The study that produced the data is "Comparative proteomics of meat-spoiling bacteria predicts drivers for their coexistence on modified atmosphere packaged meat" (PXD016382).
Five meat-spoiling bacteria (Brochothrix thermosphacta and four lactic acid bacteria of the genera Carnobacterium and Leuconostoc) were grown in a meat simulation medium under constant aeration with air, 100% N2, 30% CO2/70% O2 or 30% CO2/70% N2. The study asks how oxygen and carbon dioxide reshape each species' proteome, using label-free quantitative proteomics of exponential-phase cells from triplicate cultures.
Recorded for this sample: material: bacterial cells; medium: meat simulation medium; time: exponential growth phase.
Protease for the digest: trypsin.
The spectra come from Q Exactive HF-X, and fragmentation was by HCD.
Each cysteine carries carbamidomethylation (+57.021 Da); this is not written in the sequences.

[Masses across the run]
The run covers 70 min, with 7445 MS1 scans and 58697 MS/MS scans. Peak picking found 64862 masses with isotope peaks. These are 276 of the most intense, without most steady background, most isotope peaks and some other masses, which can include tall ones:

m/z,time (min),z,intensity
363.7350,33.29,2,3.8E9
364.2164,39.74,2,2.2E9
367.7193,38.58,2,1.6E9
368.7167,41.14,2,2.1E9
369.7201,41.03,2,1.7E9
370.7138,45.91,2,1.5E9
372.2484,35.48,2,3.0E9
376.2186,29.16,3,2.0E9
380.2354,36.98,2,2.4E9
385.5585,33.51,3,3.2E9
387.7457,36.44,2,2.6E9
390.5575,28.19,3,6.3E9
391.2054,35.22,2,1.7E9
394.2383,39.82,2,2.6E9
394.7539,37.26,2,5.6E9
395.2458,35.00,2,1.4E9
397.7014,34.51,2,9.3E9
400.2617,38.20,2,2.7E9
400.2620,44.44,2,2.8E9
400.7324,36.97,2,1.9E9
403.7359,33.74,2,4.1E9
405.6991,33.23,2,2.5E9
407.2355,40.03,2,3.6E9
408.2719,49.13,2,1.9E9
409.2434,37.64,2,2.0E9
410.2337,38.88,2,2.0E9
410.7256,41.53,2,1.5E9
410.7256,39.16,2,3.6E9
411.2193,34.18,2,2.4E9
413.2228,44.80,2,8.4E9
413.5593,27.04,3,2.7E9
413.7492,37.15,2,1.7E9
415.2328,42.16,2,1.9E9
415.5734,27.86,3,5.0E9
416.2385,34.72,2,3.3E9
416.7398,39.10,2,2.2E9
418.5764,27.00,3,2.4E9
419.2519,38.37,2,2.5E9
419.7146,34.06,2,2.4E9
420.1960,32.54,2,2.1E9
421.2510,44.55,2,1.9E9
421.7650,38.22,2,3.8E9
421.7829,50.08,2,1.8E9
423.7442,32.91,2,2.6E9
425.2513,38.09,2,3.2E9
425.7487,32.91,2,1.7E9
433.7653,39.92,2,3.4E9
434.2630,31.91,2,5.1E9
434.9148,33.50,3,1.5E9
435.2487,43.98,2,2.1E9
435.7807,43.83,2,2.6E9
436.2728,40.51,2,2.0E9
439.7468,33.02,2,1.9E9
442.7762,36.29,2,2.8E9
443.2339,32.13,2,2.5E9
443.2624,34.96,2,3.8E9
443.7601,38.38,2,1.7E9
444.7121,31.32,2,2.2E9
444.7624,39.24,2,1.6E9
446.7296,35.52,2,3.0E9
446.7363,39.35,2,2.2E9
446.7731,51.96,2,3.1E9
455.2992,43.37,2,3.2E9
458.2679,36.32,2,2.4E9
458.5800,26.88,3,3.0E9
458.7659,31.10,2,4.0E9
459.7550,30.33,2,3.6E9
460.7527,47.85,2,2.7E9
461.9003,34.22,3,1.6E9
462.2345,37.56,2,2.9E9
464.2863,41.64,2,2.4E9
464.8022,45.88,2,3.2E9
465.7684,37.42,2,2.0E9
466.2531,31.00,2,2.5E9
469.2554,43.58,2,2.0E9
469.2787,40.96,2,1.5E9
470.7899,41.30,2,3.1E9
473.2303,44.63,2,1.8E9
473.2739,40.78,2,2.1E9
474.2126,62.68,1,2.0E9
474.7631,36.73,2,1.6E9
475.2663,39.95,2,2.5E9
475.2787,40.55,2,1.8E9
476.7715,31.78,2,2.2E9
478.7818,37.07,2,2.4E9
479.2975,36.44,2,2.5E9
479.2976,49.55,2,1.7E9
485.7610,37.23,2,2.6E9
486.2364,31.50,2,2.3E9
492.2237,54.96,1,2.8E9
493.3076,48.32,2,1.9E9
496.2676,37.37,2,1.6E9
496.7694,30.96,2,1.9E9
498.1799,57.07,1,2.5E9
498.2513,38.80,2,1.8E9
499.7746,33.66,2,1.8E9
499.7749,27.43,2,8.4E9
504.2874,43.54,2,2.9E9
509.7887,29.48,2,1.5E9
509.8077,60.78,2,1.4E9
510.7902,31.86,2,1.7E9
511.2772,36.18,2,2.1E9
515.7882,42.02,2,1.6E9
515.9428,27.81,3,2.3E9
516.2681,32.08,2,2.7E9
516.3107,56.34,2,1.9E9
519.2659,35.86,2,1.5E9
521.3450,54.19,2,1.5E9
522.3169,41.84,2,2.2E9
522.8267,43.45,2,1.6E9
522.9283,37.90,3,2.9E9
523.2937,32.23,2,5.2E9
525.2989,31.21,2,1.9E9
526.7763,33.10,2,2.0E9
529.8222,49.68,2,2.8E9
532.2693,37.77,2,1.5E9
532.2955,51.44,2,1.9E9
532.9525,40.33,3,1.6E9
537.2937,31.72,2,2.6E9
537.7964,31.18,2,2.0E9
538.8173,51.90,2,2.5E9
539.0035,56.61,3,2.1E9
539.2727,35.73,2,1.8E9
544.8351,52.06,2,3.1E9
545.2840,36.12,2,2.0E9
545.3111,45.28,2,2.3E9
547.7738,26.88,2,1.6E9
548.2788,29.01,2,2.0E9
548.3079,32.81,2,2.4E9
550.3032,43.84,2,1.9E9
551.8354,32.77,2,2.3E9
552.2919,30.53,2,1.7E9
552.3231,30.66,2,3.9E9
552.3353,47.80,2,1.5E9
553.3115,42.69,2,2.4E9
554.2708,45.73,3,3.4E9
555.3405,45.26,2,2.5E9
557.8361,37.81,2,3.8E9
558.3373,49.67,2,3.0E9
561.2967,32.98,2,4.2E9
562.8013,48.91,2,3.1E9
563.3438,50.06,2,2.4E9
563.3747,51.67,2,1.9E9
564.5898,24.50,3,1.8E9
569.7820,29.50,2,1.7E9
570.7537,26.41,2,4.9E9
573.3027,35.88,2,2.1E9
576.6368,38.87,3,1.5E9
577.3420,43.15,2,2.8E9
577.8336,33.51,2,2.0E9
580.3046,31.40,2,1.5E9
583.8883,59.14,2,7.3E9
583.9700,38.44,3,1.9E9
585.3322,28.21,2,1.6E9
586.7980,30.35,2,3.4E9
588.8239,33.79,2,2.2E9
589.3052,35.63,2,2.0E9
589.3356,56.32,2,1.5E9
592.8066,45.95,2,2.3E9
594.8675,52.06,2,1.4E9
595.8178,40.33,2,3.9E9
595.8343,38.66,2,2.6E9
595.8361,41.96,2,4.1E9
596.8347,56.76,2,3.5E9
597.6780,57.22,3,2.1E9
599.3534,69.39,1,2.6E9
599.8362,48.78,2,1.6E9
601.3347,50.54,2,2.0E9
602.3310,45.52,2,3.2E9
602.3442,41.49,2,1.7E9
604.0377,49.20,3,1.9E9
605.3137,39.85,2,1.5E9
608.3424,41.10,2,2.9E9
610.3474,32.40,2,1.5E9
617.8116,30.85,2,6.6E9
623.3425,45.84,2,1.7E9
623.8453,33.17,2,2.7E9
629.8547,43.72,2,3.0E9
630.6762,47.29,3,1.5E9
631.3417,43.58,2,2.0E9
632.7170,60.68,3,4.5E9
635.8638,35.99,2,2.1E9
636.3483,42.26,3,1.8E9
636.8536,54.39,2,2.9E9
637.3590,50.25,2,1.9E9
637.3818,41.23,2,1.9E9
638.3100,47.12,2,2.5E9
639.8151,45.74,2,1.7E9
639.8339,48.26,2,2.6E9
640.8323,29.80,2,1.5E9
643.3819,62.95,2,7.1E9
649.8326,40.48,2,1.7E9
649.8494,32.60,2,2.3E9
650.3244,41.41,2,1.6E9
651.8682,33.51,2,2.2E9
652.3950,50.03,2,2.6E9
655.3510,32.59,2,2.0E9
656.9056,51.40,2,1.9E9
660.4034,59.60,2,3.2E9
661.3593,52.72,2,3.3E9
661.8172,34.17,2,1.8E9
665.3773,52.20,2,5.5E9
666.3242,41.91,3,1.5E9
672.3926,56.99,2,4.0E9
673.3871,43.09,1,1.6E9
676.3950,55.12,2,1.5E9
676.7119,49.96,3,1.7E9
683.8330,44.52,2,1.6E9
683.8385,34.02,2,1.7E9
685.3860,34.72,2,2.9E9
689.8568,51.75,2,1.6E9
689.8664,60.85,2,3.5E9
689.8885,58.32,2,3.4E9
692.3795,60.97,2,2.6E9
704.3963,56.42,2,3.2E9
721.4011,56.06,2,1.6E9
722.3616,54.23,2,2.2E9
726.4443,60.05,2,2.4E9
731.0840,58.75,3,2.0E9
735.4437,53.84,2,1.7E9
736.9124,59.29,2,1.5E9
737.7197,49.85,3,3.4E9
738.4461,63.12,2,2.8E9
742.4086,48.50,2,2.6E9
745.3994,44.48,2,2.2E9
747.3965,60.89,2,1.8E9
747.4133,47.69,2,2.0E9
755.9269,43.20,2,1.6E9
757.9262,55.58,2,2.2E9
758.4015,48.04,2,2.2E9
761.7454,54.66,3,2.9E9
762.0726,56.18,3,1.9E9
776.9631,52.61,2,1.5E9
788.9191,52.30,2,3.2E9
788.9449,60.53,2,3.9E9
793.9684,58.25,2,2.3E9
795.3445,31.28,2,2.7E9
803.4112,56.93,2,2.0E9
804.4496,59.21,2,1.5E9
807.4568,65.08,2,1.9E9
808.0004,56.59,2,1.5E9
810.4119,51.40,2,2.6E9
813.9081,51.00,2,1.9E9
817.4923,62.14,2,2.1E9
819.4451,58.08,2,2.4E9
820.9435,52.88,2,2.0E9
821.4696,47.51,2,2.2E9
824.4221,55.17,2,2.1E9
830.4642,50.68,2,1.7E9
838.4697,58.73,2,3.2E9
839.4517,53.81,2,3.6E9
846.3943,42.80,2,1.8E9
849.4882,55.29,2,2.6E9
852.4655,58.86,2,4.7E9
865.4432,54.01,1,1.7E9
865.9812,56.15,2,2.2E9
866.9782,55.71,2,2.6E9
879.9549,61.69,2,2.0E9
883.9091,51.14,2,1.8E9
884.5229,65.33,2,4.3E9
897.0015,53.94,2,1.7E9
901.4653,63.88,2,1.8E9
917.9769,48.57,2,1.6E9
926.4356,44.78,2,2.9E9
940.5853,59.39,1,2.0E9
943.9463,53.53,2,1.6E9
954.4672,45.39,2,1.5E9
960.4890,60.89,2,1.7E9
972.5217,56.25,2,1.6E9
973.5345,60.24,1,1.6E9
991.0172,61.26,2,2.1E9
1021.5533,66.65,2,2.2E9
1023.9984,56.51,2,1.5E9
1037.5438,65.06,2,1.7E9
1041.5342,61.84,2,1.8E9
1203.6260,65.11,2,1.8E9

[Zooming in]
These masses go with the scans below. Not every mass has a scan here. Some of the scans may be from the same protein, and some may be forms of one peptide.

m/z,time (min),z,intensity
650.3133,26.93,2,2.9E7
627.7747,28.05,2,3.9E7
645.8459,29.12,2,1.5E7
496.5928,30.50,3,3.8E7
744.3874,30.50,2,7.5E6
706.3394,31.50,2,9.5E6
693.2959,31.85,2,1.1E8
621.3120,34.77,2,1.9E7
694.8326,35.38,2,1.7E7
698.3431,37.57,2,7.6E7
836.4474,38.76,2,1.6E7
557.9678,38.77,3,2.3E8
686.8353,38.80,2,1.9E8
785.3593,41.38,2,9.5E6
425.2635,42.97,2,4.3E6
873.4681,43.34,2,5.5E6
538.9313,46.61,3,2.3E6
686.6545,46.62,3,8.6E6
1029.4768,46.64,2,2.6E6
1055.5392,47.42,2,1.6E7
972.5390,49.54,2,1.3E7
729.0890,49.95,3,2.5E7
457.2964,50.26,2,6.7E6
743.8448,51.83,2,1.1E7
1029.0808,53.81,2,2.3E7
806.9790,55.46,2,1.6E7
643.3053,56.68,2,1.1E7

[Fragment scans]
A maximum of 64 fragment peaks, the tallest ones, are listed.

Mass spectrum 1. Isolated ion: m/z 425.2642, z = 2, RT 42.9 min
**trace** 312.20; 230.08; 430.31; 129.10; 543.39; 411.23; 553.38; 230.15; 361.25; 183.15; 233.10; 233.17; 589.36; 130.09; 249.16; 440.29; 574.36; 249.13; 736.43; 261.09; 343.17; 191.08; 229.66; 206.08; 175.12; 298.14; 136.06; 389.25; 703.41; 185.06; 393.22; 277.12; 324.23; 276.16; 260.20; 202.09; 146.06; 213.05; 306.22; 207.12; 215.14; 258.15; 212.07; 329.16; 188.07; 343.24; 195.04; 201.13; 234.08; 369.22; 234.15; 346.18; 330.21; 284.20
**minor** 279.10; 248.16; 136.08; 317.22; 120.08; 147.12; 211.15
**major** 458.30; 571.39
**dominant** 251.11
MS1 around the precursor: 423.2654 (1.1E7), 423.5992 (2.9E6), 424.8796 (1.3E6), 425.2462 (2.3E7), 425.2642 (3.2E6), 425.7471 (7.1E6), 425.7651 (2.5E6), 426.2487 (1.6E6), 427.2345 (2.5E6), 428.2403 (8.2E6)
Rank 1: IFTVIEK [65%]
From: DUF3533 domain-containing protein (CNY62_10270, A0A291C051), if the peptide is right
Fragment annotation:
mz,ion
120.08,imm F
129.10,y1-H2O
130.09,y1-NH3
147.12,y1
233.17,a2
258.15,y2-H2O
276.16,y2
389.25,y3
574.36,b5
589.36,y5
703.41,b6
736.43,y6

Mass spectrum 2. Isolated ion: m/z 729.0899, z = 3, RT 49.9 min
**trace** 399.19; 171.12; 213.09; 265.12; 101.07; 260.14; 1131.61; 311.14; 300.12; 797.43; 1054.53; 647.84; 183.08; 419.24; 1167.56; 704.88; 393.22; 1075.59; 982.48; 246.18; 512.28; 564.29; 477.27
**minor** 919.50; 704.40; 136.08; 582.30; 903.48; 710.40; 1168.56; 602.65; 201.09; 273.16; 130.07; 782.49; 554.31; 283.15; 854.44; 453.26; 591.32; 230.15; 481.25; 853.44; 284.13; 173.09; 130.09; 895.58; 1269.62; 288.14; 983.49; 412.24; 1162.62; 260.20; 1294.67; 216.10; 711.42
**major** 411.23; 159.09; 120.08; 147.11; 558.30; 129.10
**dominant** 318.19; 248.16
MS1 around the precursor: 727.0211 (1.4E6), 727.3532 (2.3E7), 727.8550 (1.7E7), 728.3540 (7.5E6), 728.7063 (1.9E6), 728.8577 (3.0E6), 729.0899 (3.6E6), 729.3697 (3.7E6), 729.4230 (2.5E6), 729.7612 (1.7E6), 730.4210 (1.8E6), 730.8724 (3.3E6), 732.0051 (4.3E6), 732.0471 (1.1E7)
Rank 1: KLVVGVDALQSGVSQLNTGATK [90%]
From: DUF3533 domain-containing protein (CNY62_10270, A0A291C051)
Fragment annotation:
mz,ion
101.07,imm Q
129.10,y1-H2O
130.09,y1-NH3
147.11,y1
230.15,y2-H2O
248.16,y2
477.27,y5
591.32,y6
782.49,b8
895.58,b9
919.50,y9
1075.59,y11
1162.62,y12

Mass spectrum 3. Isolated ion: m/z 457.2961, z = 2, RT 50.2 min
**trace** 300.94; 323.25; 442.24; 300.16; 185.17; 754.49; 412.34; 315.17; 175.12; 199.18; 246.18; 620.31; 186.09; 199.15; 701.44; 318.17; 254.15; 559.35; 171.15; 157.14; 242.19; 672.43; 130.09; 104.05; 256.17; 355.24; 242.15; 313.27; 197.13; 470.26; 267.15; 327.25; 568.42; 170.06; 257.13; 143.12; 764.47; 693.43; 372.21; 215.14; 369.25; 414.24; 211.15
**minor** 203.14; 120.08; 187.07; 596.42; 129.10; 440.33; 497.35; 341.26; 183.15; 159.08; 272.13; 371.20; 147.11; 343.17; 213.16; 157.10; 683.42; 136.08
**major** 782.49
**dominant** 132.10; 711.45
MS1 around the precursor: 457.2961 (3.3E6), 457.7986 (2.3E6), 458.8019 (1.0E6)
Rank 1: KLVVGVDAL [99%]
From: DUF3533 domain-containing protein (CNY62_10270, A0A291C051)
Fragment annotation:
mz,ion
129.10,internal-VG-CO
132.10,y1
157.10,internal-VG
159.08,internal-DA-CO
171.15,internal-VV-CO
185.17,internal-LV-CO
187.07,internal-DA
199.15,internal-VV
203.14,y2
213.16,internal-LV
242.19,b2
256.17,internal-VVG
272.13,internal-GVD
300.16,y3-H2O
313.27,a3
318.17,y3
323.25,b3-H2O
341.26,b3
343.17,internal-GVDA
355.24,internal-VVGV
369.25,internal-LVVG
371.20,internal-VGVD
440.33,b4
497.35,b5
568.42,a6
596.42,b6
693.43,b7-H2O
711.45,b7
754.49,a8
764.47,b8-H2O
782.49,b8

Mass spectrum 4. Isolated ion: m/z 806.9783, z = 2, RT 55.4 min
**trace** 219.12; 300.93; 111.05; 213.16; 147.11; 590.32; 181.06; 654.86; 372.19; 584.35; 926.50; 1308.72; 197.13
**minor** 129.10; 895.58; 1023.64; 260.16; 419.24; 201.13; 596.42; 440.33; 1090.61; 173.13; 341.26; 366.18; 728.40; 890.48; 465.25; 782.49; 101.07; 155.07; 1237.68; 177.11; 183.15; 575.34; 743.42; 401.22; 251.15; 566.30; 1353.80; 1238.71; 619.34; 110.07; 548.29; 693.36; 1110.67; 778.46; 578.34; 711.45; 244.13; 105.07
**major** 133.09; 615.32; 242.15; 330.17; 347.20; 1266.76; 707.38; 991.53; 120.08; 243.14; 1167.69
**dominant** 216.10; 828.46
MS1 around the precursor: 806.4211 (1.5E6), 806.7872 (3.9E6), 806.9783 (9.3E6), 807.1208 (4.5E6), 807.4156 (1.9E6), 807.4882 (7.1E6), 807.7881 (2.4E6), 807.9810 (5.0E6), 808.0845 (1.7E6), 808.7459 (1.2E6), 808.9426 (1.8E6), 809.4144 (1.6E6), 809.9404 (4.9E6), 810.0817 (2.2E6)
Relative to scan 2, the neutral mass is about 572.31 Da lighter. The peaks in common include that scan's b8 and b9. Moved by the same mass: that scan's y9 to 347.20 (y3 here), y12 to 590.32 (y6 here).
Rank 1: KLVVGVDALQSGVSQL [99%]
From: DUF3533 domain-containing protein (CNY62_10270, A0A291C051)
Fragment annotation:
mz,ion
101.07,imm Q
242.15,y2-H2O
243.14,y2-NH3
244.13,internal-SGV
260.16,y2
330.17,y3-NH3
341.26,b3
347.20,y3
372.19,internal-QSGV
440.33,b4
575.34,b12-H2O 2+
584.35,b12 2+
590.32,y6
596.42,b6
711.45,b7
782.49,b8
895.58,b9
1023.64,b10
1110.67,b11
1167.69,b12
1266.76,b13
1353.80,b14

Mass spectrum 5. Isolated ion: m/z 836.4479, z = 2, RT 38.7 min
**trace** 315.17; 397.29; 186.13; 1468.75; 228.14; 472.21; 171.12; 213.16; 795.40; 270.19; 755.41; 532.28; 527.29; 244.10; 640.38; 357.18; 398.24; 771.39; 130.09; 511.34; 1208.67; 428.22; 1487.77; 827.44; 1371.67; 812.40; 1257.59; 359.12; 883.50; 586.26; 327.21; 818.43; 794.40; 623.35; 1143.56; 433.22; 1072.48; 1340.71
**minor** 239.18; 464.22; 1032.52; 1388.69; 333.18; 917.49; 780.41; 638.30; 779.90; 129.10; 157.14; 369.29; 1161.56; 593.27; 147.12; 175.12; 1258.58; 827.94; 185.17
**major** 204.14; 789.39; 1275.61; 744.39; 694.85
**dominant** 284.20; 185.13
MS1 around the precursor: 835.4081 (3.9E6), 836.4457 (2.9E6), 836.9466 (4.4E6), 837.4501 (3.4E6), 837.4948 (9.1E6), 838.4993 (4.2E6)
Rank 1: IAVINEDKPVEMEGK [99%]
From: DUF3533 domain-containing protein (CNY62_10270, A0A291C051)
Fragment annotation:
mz,ion
129.10,y1-H2O
130.09,y1-NH3
147.12,y1
157.14,a2
171.12,internal-AV
185.13,b2
185.17,internal-VI-CO
186.13,y2-H2O
204.14,y2
213.16,internal-VI
228.14,internal-IN
244.10,internal-NE
284.20,b3
315.17,y3-H2O
327.21,internal-VIN
333.18,y3
357.18,internal-INE
359.12,internal-NED
369.29,a4
397.29,b4
398.24,internal-AVIN
464.22,y4
472.21,internal-INED
511.34,b5
593.27,y5
623.35,b6-NH3
638.30,y11 2+
640.38,b6
694.85,y12 2+
744.39,y13 2+
755.41,b7
771.39,y14-NH3 2+
779.90,y14 2+
780.41,y14 2+ isotope
789.39,y7
827.44,parent-H2O 2+
827.94,parent-NH3 2+
883.50,b8
917.49,y8
1032.52,y9
1143.56,y10-H2O
1161.56,y10
1208.67,b11
1257.59,y11-H2O
1258.58,y11-NH3
1275.61,y11
1371.67,y12-NH3
1388.69,y12
1468.75,b13
1487.77,y13

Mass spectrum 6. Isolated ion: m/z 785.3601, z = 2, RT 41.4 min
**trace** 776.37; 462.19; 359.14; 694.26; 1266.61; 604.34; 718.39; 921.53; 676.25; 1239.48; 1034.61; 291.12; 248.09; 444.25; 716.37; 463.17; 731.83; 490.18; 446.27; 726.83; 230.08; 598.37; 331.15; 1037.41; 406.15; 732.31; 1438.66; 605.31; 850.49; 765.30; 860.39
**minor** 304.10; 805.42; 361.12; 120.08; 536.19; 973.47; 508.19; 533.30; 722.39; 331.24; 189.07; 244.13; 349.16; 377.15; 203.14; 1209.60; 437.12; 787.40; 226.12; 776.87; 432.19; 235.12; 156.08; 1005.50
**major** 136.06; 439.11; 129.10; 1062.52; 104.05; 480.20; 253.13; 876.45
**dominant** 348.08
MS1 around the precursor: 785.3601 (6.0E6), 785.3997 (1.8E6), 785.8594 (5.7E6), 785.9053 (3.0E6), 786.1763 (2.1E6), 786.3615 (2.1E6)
Rank 1: MGDGFGEASNASDKLA [99%]
From: DUF3533 domain-containing protein (CNY62_10270, A0A291C051)
Fragment annotation:
mz,ion
104.05,imm M
120.08,imm F
189.07,b2
203.14,y2
230.08,internal-GDG
304.10,b3
331.24,y3
361.12,b4
377.15,internal-GDGF
444.25,internal-SDKL
446.27,y4
480.20,a5
490.18,b5-H2O
508.19,b5
533.30,y5
604.34,y6
676.25,b7-H2O
694.26,b7
718.39,y7
731.83,b15-H2O 2+
765.30,b8
787.40,y8-H2O
805.42,y8
876.45,y9
1005.50,y10
1037.41,b11
1062.52,y11
1209.60,y12
1239.48,b13
1266.61,y13
1438.66,y15

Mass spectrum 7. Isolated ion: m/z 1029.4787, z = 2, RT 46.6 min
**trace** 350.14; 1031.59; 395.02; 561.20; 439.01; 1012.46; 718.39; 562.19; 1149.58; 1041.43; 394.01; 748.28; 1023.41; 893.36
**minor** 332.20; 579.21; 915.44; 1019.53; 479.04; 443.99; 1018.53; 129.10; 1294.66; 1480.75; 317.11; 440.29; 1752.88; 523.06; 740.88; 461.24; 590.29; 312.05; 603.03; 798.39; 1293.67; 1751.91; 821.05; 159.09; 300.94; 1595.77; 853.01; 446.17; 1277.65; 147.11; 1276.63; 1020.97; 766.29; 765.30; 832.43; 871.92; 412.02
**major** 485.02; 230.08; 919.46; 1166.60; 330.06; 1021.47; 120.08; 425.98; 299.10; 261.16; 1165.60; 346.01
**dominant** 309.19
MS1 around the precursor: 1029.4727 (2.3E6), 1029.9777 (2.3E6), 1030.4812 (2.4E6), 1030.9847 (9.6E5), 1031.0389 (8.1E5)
Rank 1: NDSFDWQFVSNKEEANK [99%]
From: DUF3533 domain-containing protein (CNY62_10270, A0A291C051)
Fragment annotation:
mz,ion
120.08,imm F
129.10,y1-H2O
147.11,y1
159.09,imm W
230.08,b2
261.16,y2
299.10,b3-H2O
317.11,b3
332.20,y3
350.14,internal-DSF
446.17,b4-H2O
461.24,y4
561.20,b5-H2O
562.19,b5-NH3
579.21,b5
590.29,y5
718.39,y6
748.28,b6-NH3
765.30,b6
832.43,y7
893.36,b7
919.46,y8
1018.53,y9
1019.53,y9 isotope
1020.97,parent-NH3 2+
1023.41,b8-NH3
1165.60,y10
1276.63,y11-NH3
1293.67,y11

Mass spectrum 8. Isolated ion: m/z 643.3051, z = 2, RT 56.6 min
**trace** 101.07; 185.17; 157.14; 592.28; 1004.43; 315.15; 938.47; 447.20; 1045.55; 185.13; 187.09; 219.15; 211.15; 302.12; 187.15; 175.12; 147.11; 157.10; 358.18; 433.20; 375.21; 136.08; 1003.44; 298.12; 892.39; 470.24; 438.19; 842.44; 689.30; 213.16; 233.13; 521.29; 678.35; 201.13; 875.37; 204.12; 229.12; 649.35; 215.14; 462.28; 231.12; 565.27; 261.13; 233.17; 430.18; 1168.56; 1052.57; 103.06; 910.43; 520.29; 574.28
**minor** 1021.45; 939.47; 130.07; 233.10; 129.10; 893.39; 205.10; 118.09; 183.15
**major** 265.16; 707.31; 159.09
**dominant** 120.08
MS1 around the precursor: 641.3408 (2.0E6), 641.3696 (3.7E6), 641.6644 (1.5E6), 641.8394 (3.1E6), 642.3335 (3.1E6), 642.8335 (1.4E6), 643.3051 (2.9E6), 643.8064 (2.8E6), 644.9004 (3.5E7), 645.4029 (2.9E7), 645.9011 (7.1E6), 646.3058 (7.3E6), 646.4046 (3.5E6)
Rank 1: KNDSFDWQFV [99%]
From: DUF3533 domain-containing protein (CNY62_10270, A0A291C051)
Fragment annotation:
mz,ion
101.07,imm Q
118.09,y1
120.08,imm F
159.09,imm W
265.16,y2
302.12,internal-DW
315.15,internal-WQ
358.18,b3
375.21,y3-H2O
438.19,b7-H2O 2+
447.20,b7 2+
592.28,b5
689.30,b6-H2O
707.31,b6
893.39,b7
910.43,y7-H2O
1003.44,b8-H2O
1004.43,b8-NH3
1021.45,b8

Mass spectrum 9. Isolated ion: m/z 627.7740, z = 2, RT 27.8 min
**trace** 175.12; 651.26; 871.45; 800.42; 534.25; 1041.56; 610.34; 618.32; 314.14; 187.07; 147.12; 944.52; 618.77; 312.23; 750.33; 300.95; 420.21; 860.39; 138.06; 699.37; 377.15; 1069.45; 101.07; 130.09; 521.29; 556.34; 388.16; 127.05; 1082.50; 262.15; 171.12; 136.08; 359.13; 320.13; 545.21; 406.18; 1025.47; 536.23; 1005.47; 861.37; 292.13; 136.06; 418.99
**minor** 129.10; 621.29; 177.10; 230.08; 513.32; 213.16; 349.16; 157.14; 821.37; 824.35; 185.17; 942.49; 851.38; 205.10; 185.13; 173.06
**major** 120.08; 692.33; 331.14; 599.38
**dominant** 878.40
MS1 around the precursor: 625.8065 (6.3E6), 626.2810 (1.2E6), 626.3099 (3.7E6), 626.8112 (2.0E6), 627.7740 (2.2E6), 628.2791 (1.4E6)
Rank 1: GDGFGEASNASDK [99%]
From: DUF3533 domain-containing protein (CNY62_10270, A0A291C051)
Fragment annotation:
mz,ion
120.08,imm F
129.10,y1-H2O
130.09,y1-NH3
147.12,y1
173.06,b2
230.08,b3
262.15,y2
377.15,b4
420.21,y4
534.25,y5
545.21,b6-H2O
618.77,parent-H2O 2+
621.29,y6
692.33,y7
821.37,y8
860.39,y9-H2O
861.37,y9-NH3
878.40,y9
1025.47,y10

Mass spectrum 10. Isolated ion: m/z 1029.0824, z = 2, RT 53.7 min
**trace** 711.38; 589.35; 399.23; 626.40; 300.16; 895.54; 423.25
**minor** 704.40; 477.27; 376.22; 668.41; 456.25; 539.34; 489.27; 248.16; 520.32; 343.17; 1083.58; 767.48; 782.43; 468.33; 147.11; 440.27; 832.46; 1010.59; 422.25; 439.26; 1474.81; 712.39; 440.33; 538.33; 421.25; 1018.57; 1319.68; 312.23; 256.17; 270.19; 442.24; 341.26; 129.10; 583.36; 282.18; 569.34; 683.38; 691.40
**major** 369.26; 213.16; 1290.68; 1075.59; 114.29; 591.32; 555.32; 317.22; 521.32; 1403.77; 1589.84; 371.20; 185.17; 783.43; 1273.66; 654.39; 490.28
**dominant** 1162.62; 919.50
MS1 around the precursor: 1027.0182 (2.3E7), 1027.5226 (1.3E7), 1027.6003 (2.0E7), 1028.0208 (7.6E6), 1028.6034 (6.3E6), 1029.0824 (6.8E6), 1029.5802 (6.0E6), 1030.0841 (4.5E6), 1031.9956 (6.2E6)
Relative to scan 2, this peptide measures about 128.10 Da lighter. The peaks in common include scan 2's y1, y2, y5, y6, y9, y11 and y12. Moved by the same mass: that scan's b8 to 654.39 (b7 here), b9 to 767.48 (b8 here).
Rank 1: LVVGVDALQSGVSQLNTGATK [99%]
From: DUF3533 domain-containing protein (CNY62_10270, A0A291C051)
Fragment annotation:
mz,ion
129.10,y1-H2O
147.11,y1
185.17,a2
213.16,b2
248.16,y2
256.17,internal-VVG
300.16,internal-DAL
312.23,b3
341.26,a4
343.17,internal-GVDA
369.26,b4
371.20,internal-VGVD
376.22,y4
399.23,internal-VDAL
440.33,a5
468.33,b5
477.27,y5
583.36,b6
591.32,y6
626.40,a7
654.39,b7
704.40,y7
767.48,b8
832.46,y8
895.54,b9
919.50,y9
1018.57,y10
1075.59,y11
1162.62,y12
1273.66,y13-NH3
1290.68,y13
1403.77,y14
1474.81,y15
1589.84,y16

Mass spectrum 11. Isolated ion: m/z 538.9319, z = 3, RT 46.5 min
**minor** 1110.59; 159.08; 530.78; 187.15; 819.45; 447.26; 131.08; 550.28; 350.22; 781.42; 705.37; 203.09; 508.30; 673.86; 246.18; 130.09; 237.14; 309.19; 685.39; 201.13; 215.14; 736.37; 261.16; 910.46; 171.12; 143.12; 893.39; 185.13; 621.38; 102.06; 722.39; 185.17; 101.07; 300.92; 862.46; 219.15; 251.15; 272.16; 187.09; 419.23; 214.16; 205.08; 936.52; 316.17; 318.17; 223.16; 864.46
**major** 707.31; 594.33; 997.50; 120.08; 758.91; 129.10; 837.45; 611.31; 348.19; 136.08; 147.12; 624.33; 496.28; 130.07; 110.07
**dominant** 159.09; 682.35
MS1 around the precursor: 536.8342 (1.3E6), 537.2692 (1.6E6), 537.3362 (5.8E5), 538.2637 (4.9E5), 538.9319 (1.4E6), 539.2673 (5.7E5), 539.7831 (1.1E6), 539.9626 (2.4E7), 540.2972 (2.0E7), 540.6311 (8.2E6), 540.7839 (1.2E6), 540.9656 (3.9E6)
Compared with scan 8, the neutral mass is about 329.18 Da heavier. Shared peaks include scan 8's b6 and b7. Shifted by that mass: that scan's y1 to 447.26 (y4 here), y2 to 594.33 (y5 here).
Rank 1: KNDSFDWQFVSNK [99%]
From: DUF3533 domain-containing protein (CNY62_10270, A0A291C051)
Fragment annotation:
mz,ion
101.07,imm Q
120.08,imm F
129.10,y1-H2O
130.09,y1-NH3
131.08,y2 2+
147.12,y1
159.09,imm W
261.16,y2
348.19,y3
447.26,y4
594.33,y5
705.37,y6-NH3
707.31,b6
722.39,y6
893.39,b7

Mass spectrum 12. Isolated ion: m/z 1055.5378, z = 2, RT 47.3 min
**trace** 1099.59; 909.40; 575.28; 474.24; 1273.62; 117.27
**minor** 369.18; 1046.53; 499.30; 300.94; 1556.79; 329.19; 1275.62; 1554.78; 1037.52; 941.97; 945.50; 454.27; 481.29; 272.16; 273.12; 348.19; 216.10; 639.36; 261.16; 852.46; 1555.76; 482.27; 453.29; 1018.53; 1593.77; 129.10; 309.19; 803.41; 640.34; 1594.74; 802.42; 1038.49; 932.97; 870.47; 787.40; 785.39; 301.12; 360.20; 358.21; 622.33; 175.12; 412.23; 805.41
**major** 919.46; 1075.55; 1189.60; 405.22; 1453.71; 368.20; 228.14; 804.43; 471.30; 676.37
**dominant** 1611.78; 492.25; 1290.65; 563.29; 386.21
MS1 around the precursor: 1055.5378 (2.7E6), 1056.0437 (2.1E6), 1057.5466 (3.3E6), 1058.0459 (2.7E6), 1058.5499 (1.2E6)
Rank 1: LNTGIGTYTNGVDQLASGSNK [99%]
From: DUF3533 domain-containing protein (CNY62_10270, A0A291C051)
Fragment annotation:
mz,ion
129.10,y1-H2O
216.10,internal-NT
228.14,b2
261.16,y2
272.16,internal-TGI
273.12,internal-NTG
329.19,b3
348.19,y3
358.21,a4
368.20,b4-H2O
369.18,b4-NH3
386.21,b4
405.22,y4
471.30,a5
474.24,y5-H2O
481.29,b5-H2O
482.27,b5-NH3
492.25,y5
499.30,b5
563.29,y6
639.36,b7-H2O
640.34,b7-NH3
676.37,y7
787.40,y8-NH3
802.42,b8-H2O
803.41,b8-NH3
804.43,y8
919.46,y9
932.97,y19-H2O 2+
941.97,y19 2+
1018.53,y10
1046.53,parent-H2O 2+
1075.55,y11
1189.60,y12
1273.62,y13-NH3
1290.65,y13
1453.71,y14
1593.77,y16-H2O
1594.74,y16-NH3
1611.78,y16

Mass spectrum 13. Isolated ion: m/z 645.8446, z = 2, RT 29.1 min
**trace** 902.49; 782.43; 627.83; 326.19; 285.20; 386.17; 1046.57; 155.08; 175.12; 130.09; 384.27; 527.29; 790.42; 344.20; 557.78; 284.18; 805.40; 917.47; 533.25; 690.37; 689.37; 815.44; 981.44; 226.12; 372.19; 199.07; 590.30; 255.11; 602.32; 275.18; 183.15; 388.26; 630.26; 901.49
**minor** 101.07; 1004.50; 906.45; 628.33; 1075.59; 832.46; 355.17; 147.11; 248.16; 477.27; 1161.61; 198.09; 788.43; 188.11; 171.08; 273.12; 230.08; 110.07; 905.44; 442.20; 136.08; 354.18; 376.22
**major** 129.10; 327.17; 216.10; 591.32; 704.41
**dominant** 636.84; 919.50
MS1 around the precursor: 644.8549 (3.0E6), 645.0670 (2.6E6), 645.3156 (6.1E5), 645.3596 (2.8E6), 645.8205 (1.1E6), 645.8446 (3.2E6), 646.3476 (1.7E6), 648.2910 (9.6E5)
Relative to scan 10, this peptide measures about 766.48 Da lighter. Recurring here: that scan's y2, y4, y5, y6, y7, y8, y9 and y11.
Rank 1: QSGVSQLNTGATK [99%]
From: DUF3533 domain-containing protein (CNY62_10270, A0A291C051)
Fragment annotation:
mz,ion
101.07,a1
129.10,y1-H2O
130.09,y1-NH3
147.11,y1
188.11,a2
198.09,b2-H2O
199.07,b2-NH3
216.10,b2
248.16,y2
255.11,b3-H2O
273.12,b3
344.20,a4
354.18,b4-H2O
355.17,b4-NH3
372.19,b4
376.22,y4
442.20,b5-NH3
477.27,y5
591.32,y6
636.84,parent-H2O 2+
704.41,y7
815.44,y8-NH3
832.46,y8
901.49,y9-H2O
919.50,y9
1075.59,y11

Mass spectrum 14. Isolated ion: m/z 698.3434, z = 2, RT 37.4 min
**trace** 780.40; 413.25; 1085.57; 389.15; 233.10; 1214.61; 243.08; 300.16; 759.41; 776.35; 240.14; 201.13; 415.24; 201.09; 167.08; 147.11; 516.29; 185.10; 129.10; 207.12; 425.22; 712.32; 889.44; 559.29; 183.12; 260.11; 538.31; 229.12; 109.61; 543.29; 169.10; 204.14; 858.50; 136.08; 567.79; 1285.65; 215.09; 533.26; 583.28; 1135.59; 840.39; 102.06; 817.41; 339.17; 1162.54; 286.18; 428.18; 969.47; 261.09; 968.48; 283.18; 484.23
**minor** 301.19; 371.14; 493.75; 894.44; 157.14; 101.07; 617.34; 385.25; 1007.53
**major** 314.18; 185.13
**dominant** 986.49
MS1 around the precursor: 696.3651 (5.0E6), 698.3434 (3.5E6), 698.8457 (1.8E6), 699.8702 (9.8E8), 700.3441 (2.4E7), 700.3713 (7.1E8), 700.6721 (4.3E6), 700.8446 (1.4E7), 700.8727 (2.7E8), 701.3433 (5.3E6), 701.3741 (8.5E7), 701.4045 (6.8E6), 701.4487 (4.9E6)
Rank 1: EMQLNYTTNPGK [99%]
From: DUF3533 domain-containing protein (CNY62_10270, A0A291C051)
Fragment annotation:
mz,ion
101.07,imm Q
102.06,a1
129.10,y1-H2O
136.08,imm Y
147.11,y1
204.14,y2
233.10,a2
243.08,b2-H2O
261.09,b2
283.18,y3-H2O
301.19,y3
371.14,b3-H2O
389.15,b3
415.24,y4
484.23,b4-H2O
516.29,y5
559.29,y10-H2O 2+
617.34,y6
780.40,y7
894.44,y8
1007.53,y9
1135.59,y10

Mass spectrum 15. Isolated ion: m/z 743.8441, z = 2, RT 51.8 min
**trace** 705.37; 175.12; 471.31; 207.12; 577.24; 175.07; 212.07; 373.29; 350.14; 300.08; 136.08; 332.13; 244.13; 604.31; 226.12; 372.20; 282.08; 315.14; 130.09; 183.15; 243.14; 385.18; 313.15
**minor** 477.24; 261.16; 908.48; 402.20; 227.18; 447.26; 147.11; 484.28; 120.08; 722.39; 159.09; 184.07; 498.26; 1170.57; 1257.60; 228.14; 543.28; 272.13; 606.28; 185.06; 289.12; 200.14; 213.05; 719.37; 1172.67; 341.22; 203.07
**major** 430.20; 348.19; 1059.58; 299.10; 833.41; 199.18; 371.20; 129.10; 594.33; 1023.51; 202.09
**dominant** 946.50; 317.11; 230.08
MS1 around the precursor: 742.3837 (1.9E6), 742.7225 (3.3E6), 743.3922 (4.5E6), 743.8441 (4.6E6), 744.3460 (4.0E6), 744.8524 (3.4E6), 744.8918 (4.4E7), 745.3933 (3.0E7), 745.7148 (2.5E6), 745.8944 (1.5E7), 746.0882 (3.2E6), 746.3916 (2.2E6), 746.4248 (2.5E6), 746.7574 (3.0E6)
Relative to scan 11, this peptide measures about 128.10 Da lighter. The peaks in common include scan 11's y1, y2, y3, y4, y5 and y6.
Rank 1: NDSFDWQFVSNK [99%]
From: DUF3533 domain-containing protein (CNY62_10270, A0A291C051)
Fragment annotation:
mz,ion
120.08,imm F
129.10,y1-H2O
130.09,y1-NH3
147.11,y1
159.09,imm W
175.07,internal-DS-CO
185.06,internal-DS-H2O
202.09,a2
203.07,internal-DS
212.07,b2-H2O
213.05,b2-NH3
230.08,b2
244.13,y2-NH3
261.16,y2
289.12,a3
299.10,b3-H2O
317.11,b3
332.13,internal-DSF-H2O
348.19,y3
350.14,internal-DSF
447.26,y4
594.33,y5
705.37,y6-NH3
722.39,y6
908.48,y7
1023.51,y8
1170.57,y9
1257.60,y10

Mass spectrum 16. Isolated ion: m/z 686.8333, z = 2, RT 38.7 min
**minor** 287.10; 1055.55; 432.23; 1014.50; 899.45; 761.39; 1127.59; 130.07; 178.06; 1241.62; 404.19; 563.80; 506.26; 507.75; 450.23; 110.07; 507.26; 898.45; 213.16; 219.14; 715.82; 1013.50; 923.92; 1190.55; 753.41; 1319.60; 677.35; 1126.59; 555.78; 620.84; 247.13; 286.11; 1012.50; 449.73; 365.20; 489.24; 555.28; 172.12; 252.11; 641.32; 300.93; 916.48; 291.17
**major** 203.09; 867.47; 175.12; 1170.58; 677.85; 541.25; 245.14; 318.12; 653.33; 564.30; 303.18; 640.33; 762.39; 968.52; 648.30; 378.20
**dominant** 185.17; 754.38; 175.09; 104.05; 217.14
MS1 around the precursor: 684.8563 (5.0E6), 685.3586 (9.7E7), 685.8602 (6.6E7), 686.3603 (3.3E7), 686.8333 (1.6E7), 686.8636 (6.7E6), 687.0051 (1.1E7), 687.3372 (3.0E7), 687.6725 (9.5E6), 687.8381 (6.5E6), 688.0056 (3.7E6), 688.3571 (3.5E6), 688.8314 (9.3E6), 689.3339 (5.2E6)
Rank 1: MADSTLTFQSGSK [99%]
From: DUF3533 domain-containing protein (CNY62_10270, A0A291C051)
Fragment annotation:
mz,ion
104.05,imm M
175.09,a2
203.09,b2
291.17,y3
318.12,b3
378.20,y4
489.24,y5-NH3
506.26,y5
653.33,y6
754.38,y7
867.47,y8
968.52,y9
1055.55,y10
1170.58,y11
1241.62,y12
Probably co-isolated: MILNHLTDEQR/2 at m/z 685.36, with y1 175.12, b2 245.14, y2 303.18, y3 432.23, y5 648.30, y6 761.39, y7 898.45, y8 1012.50

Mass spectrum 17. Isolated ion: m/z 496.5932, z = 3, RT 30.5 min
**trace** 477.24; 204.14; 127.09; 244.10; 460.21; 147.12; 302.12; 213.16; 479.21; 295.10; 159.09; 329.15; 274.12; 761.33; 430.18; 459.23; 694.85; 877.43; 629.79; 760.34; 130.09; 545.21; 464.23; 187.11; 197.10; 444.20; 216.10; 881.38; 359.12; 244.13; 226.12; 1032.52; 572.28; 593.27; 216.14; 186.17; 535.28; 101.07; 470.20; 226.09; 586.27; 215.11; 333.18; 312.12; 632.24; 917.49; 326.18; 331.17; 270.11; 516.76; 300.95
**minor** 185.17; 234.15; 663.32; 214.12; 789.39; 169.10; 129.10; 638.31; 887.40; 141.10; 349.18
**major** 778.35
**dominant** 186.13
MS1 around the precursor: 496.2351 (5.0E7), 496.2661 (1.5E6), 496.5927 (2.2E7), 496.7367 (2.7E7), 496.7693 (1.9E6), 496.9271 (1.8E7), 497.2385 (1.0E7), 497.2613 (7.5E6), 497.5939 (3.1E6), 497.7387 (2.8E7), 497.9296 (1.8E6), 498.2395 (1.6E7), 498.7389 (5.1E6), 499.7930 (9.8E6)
Relative to scan 5, this peptide measures about 184.12 Da lighter. Recurring here: scan 5's y3, y4, y5, y7, y8, y9, y11 2+ and y12 2+. Moved by the same mass: that scan's b4 to 213.16 (b2 here).
Rank 1: VINEDKPVEMEGK [99%]
From: DUF3533 domain-containing protein (CNY62_10270, A0A291C051)
Fragment annotation:
mz,ion
129.10,y1-H2O
130.09,y1-NH3
147.12,y1
185.17,a2
186.13,y2-H2O
187.11,y2-NH3
204.14,y2
213.16,b2
333.18,y3
464.23,y4
516.76,y9 2+
572.28,y10-H2O 2+
593.27,y5
629.79,y11-NH3 2+
638.31,y11 2+
694.85,y12 2+
789.39,y7
917.49,y8
1032.52,y9

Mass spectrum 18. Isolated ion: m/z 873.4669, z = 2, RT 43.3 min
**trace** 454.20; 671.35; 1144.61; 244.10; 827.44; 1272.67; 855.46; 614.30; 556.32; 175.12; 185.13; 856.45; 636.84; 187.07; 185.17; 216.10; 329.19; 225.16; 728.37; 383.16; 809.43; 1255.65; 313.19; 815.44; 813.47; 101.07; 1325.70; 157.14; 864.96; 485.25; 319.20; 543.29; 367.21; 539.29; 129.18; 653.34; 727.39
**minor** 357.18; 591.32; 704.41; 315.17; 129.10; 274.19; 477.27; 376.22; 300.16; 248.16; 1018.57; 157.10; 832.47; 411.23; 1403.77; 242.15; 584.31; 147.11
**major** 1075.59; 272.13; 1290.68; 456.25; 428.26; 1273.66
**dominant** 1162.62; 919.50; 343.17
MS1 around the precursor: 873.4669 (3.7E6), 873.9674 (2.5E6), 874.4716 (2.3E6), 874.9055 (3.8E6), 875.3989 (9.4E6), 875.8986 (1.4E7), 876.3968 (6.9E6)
Against scan 10, the neutral mass is about 311.23 Da lighter. The peaks in common include scan 10's y7, y8, y9, y10, y11, y12, y13 and y14. Moved by the same mass: that scan's b5 to 157.10 (b2 here), b6 to 272.13 (b3 here), b7 to 343.17 (b4 here), b8 to 456.25 (b5 here), b9 to 584.31 (b6 here).
Rank 1: GVDALQSGVSQLNTGATK [99%]
From: DUF3533 domain-containing protein (CNY62_10270, A0A291C051)
Fragment annotation:
mz,ion
101.07,imm Q
129.10,a2
147.11,y1
157.10,b2
157.14,internal-AL-CO
185.13,internal-AL
187.07,internal-DA
216.10,internal-QS
242.15,internal-LQ
248.16,y2
272.13,b3
300.16,internal-DAL
313.19,internal-ALQ
315.17,a4
319.20,y3
329.19,internal-LQS
343.17,b4
376.22,y4
428.26,a5
456.25,b5
477.27,y5
556.32,a6
584.31,b6
591.32,y6
636.84,y13-H2O 2+
653.34,b7-H2O
671.35,b7
704.41,y7
728.37,b8
809.43,b9-H2O
815.44,y8-NH3
827.44,b9
832.47,y8
864.96,parent-NH3 2+
919.50,y9
1018.57,y10
1075.59,y11
1144.61,y12-H2O
1162.62,y12
1272.67,y13-H2O
1273.66,y13-NH3
1290.68,y13
1403.77,y14

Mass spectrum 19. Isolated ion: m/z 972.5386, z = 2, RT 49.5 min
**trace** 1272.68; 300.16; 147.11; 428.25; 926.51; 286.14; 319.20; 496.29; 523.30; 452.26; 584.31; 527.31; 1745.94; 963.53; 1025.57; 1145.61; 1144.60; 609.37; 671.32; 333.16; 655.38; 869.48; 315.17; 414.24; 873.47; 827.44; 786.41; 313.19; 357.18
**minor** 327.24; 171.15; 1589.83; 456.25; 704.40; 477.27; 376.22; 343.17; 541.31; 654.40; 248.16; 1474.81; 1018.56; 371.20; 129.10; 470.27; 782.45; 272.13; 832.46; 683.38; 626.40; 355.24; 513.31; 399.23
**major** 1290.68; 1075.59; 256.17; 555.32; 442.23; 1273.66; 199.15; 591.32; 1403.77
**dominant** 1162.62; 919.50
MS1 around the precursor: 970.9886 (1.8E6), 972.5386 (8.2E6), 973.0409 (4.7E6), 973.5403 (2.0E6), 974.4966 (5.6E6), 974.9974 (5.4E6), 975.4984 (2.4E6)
Compared with scan 10, this peptide measures about 113.09 Da lighter. Recurring here: scan 10's y9, y10, y11, y12, y13, y14, y15 and y16. Shifted by that mass: scan 10's b3 to 199.15 (b2 here), b4 to 256.17 (b3 here), b5 to 355.24 (b4 here), b6 to 470.27 (b5 here), b7 to 541.31 (b6 here).
Rank 1: VVGVDALQSGVSQLNTGATK [99%]
From: DUF3533 domain-containing protein (CNY62_10270, A0A291C051)
Fragment annotation:
mz,ion
129.10,y1-H2O
147.11,y1
171.15,a2
199.15,b2
248.16,y2
256.17,b3
272.13,internal-GVD
286.14,internal-VDA
300.16,internal-DAL
313.19,internal-ALQ
315.17,internal-VSQ
319.20,y3
327.24,a4
343.17,internal-GVDA
355.24,b4
371.20,internal-VGVD
376.22,y4
399.23,internal-VDAL
452.26,b5-H2O
470.27,b5
477.27,y5
513.31,a6
523.30,b6-H2O
541.31,b6
591.32,y6
654.40,b7
704.40,y7
782.45,b8
832.46,y8
869.48,b9
873.47,y18 2+
919.50,y9
926.51,b10
963.53,parent-H2O 2+
1018.56,y10
1025.57,b11
1075.59,y11
1144.60,y12-H2O
1145.61,y12-H2O isotope
1162.62,y12
1272.68,y13-H2O
1273.66,y13-NH3
1290.68,y13
1403.77,y14
1474.81,y15
1589.83,y16
1745.94,y18

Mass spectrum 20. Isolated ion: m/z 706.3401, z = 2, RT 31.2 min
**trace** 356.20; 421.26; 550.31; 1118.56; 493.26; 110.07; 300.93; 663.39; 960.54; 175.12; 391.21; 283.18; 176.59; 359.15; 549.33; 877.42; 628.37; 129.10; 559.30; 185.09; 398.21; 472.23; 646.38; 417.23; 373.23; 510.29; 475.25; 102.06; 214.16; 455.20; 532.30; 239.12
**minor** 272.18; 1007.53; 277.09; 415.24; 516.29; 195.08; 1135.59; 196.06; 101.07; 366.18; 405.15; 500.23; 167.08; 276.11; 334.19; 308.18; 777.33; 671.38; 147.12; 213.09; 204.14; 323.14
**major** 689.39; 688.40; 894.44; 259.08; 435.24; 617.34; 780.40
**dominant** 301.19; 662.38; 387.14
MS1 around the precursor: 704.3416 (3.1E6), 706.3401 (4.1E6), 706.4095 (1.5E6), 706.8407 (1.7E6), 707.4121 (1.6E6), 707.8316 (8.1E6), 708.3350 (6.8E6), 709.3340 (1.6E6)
Compared with scan 14, this peptide measures about 15.99 Da heavier. Shared peaks include scan 14's y3, y4, y5, y6, y7, y8, y9 and y10. Shifted by that mass: that scan's b2 to 277.09, b3 to 405.15.
Rank 1: EM[Oxidation]QLNYTTNPGK [99%]
From: DUF3533 domain-containing protein (CNY62_10270, A0A291C051)
Fragment annotation:
mz,ion
101.07,imm Q
102.06,a1
129.10,y1-H2O
147.12,y1
204.14,y2
213.09,b2-CH4SO
259.08,b2-H2O
276.11,internal-M[Oxidation]Q
277.09,b2
283.18,y3-H2O
301.19,y3
356.20,internal-QLN
387.14,b3-H2O
398.21,y4-NH3
405.15,b3
415.24,y4
500.23,b4-H2O
516.29,y5
559.30,y10-H2O 2+
617.34,y6
777.33,b6-H2O
780.40,y7
877.42,y8-NH3
894.44,y8
1007.53,y9
1118.56,y10-NH3
1135.59,y10

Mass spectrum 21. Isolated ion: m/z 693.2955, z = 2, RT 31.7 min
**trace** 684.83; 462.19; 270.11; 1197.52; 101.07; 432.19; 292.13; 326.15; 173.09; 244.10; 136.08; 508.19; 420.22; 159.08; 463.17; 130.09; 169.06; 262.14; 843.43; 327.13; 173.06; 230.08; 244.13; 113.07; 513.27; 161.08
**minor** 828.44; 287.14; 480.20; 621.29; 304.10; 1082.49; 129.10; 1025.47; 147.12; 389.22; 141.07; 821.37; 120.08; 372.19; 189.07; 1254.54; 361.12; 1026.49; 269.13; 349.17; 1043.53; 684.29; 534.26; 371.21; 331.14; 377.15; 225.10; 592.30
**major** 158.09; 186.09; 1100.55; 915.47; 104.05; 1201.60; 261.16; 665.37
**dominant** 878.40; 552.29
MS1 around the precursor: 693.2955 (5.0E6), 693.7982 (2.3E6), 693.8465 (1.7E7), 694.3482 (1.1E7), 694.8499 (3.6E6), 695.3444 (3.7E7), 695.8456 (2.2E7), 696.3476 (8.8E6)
Against scan 9, the neutral mass is about 131.04 Da heavier. Shared peaks include scan 9's y1, y2, y4, y5, y6, y8, y9 and y10. Moved by the same mass: scan 9's b2 to 304.10 (b3 here), b3 to 361.12 (b4 here), b4 to 508.19 (b5 here).
Rank 1: MGDGFGEASNASDK [99%]
From: DUF3533 domain-containing protein (CNY62_10270, A0A291C051)
Fragment annotation:
mz,ion
104.05,imm M
120.08,imm F
129.10,y1-H2O
130.09,y1-NH3
147.12,y1
161.08,a2
189.07,b2
230.08,internal-GDG
244.13,y2-H2O
262.14,y2
304.10,b3
361.12,b4
377.15,internal-GDGF
420.22,y4
480.20,a5
508.19,b5
534.26,y5
621.29,y6
684.29,parent-H2O 2+
821.37,y8
878.40,y9
1025.47,y10
1082.49,y11
1197.52,y12
1254.54,y13
Probably co-isolated: NATGQSYIYQNK/2 at m/z 693.85, with b2 186.09, y2 261.16, b3 287.14, y3 389.22, y4 552.29, y5 665.37, y6 828.44, y7 915.47, y8 1043.53, y9 1100.55, y10 1201.60

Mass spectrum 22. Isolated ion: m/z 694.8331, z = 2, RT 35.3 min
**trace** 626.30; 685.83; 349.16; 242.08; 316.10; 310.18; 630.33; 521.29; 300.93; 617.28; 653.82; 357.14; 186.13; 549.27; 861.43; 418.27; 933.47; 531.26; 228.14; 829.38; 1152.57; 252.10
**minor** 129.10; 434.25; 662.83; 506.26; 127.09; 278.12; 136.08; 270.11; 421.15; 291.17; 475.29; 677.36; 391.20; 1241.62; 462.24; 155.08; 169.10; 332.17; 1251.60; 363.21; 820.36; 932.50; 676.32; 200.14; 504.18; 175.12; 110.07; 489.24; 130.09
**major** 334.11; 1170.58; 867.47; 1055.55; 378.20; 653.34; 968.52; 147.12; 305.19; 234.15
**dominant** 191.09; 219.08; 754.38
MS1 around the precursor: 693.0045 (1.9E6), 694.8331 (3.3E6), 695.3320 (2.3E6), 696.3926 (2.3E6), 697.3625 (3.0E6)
Against scan 16, this peptide measures about 16.00 Da heavier. Recurring here: that scan's y5, y6, y7, y8, y9, y10, y11 and y12. Moved by the same mass: that scan's b2 to 219.08, b3 to 334.11.
Rank 1: M[Oxidation]ADSTLTFQSGSK [99%]
From: DUF3533 domain-containing protein (CNY62_10270, A0A291C051)
Fragment annotation:
mz,ion
129.10,y1-H2O
130.09,y1-NH3
147.12,y1
155.08,b2-CH4SO
191.09,a2
219.08,b2
234.15,y2
270.11,b3-CH4SO
291.17,y3
316.10,b3-H2O
334.11,b3
357.14,b4-CH4SO
378.20,y4
421.15,b4
489.24,y5-NH3
504.18,b5-H2O
506.26,y5
653.34,y6
662.83,parent-CH4SO 2+
685.83,parent-H2O 2+
754.38,y7
867.47,y8
968.52,y9
1055.55,y10
1152.57,y11-H2O
1170.58,y11
1241.62,y12

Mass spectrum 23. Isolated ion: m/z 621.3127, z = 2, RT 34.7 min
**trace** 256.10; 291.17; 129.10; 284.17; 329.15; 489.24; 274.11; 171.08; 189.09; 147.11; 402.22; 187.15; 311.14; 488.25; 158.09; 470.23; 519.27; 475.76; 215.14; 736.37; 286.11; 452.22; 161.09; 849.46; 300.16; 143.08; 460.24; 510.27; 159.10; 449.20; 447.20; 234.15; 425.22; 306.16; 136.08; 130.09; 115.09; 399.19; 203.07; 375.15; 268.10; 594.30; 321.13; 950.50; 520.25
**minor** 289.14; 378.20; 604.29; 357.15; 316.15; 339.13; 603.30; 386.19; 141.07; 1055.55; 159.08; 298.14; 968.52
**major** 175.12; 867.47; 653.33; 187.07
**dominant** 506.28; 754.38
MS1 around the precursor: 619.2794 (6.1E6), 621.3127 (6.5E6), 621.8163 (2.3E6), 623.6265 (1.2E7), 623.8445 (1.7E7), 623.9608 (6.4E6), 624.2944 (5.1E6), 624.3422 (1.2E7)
Relative to scan 16, this peptide measures about 131.04 Da lighter. Shared peaks include that scan's y3, y4, y6, y7, y8, y9 and y10. Moved by the same mass: that scan's b3 to 187.07 (b2 here).
Rank 1: ADSTLTFQSGSK [99%]
From: DUF3533 domain-containing protein (CNY62_10270, A0A291C051)
Fragment annotation:
mz,ion
129.10,y1-H2O
130.09,y1-NH3
147.11,y1
159.08,a2
161.09,internal-ST-CO
171.08,internal-ST-H2O
187.07,b2
187.15,internal-TL-CO
189.09,internal-ST
203.07,internal-DS
215.14,internal-TL
234.15,y2
256.10,b3-H2O
274.11,b3
291.17,y3
357.15,b4-H2O
375.15,b4
378.20,y4
470.23,b5-H2O
475.76,y9-H2O 2+
488.25,y5-H2O
489.24,y5-NH3
519.27,y10-H2O 2+
653.33,y6
736.37,y7-H2O
754.38,y7
849.46,y8-H2O
867.47,y8
950.50,y9-H2O
968.52,y9
1055.55,y10

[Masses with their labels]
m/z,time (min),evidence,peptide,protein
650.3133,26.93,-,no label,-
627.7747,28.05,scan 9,GDGFGEASNASDK,DUF3533 domain-containing protein (A0A291C051)
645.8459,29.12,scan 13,QSGVSQLNTGATK,DUF3533 domain-containing protein (A0A291C051)
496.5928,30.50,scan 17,VINEDKPVEMEGK,DUF3533 domain-containing protein (A0A291C051)
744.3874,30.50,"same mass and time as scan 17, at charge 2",VINEDKPVEMEGK,DUF3533 domain-containing protein (A0A291C051)
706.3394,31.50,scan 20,EM[Oxidation]QLNYTTNPGK,DUF3533 domain-containing protein (A0A291C051)
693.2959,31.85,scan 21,MGDGFGEASNASDK,DUF3533 domain-containing protein (A0A291C051)
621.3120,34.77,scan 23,ADSTLTFQSGSK,DUF3533 domain-containing protein (A0A291C051)
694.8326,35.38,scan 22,M[Oxidation]ADSTLTFQSGSK,DUF3533 domain-containing protein (A0A291C051)
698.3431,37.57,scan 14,EMQLNYTTNPGK,DUF3533 domain-containing protein (A0A291C051)
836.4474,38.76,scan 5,IAVINEDKPVEMEGK,DUF3533 domain-containing protein (A0A291C051)
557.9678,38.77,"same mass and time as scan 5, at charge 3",IAVINEDKPVEMEGK,DUF3533 domain-containing protein (A0A291C051)
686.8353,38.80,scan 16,MADSTLTFQSGSK,DUF3533 domain-containing protein (A0A291C051)
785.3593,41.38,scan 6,MGDGFGEASNASDKLA,DUF3533 domain-containing protein (A0A291C051)
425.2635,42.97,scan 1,IFTVIEK (uncertain),"DUF3533 domain-containing protein (A0A291C051), if the peptide is right"
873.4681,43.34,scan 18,GVDALQSGVSQLNTGATK,DUF3533 domain-containing protein (A0A291C051)
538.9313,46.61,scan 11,KNDSFDWQFVSNK,DUF3533 domain-containing protein (A0A291C051)
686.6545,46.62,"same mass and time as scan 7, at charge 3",NDSFDWQFVSNKEEANK,DUF3533 domain-containing protein (A0A291C051)
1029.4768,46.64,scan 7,NDSFDWQFVSNKEEANK,DUF3533 domain-containing protein (A0A291C051)
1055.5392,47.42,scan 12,LNTGIGTYTNGVDQLASGSNK,DUF3533 domain-containing protein (A0A291C051)
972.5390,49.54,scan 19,VVGVDALQSGVSQLNTGATK,DUF3533 domain-containing protein (A0A291C051)
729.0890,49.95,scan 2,KLVVGVDALQSGVSQLNTGATK,DUF3533 domain-containing protein (A0A291C051)
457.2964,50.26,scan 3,KLVVGVDAL,DUF3533 domain-containing protein (A0A291C051)
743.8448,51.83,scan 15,NDSFDWQFVSNK,DUF3533 domain-containing protein (A0A291C051)
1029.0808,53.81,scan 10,LVVGVDALQSGVSQLNTGATK,DUF3533 domain-containing protein (A0A291C051)
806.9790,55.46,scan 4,KLVVGVDALQSGVSQL,DUF3533 domain-containing protein (A0A291C051)
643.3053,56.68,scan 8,KNDSFDWQFV,DUF3533 domain-containing protein (A0A291C051)

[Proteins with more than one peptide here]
- Scans 2, 3, 4, 5, 6, 7, 8, 9, 10, 11, 12, 13, 14, 15, 16, 17, 18, 19, 20, 21, 22 and 23: 20 peptides of DUF3533 domain-containing protein (CNY62_10270, A0A291C051). These scans cover residues 52-66, 80-97, 128-139, 177-192 and 212-267 of its 939 residues. Scan 1 may belong here too.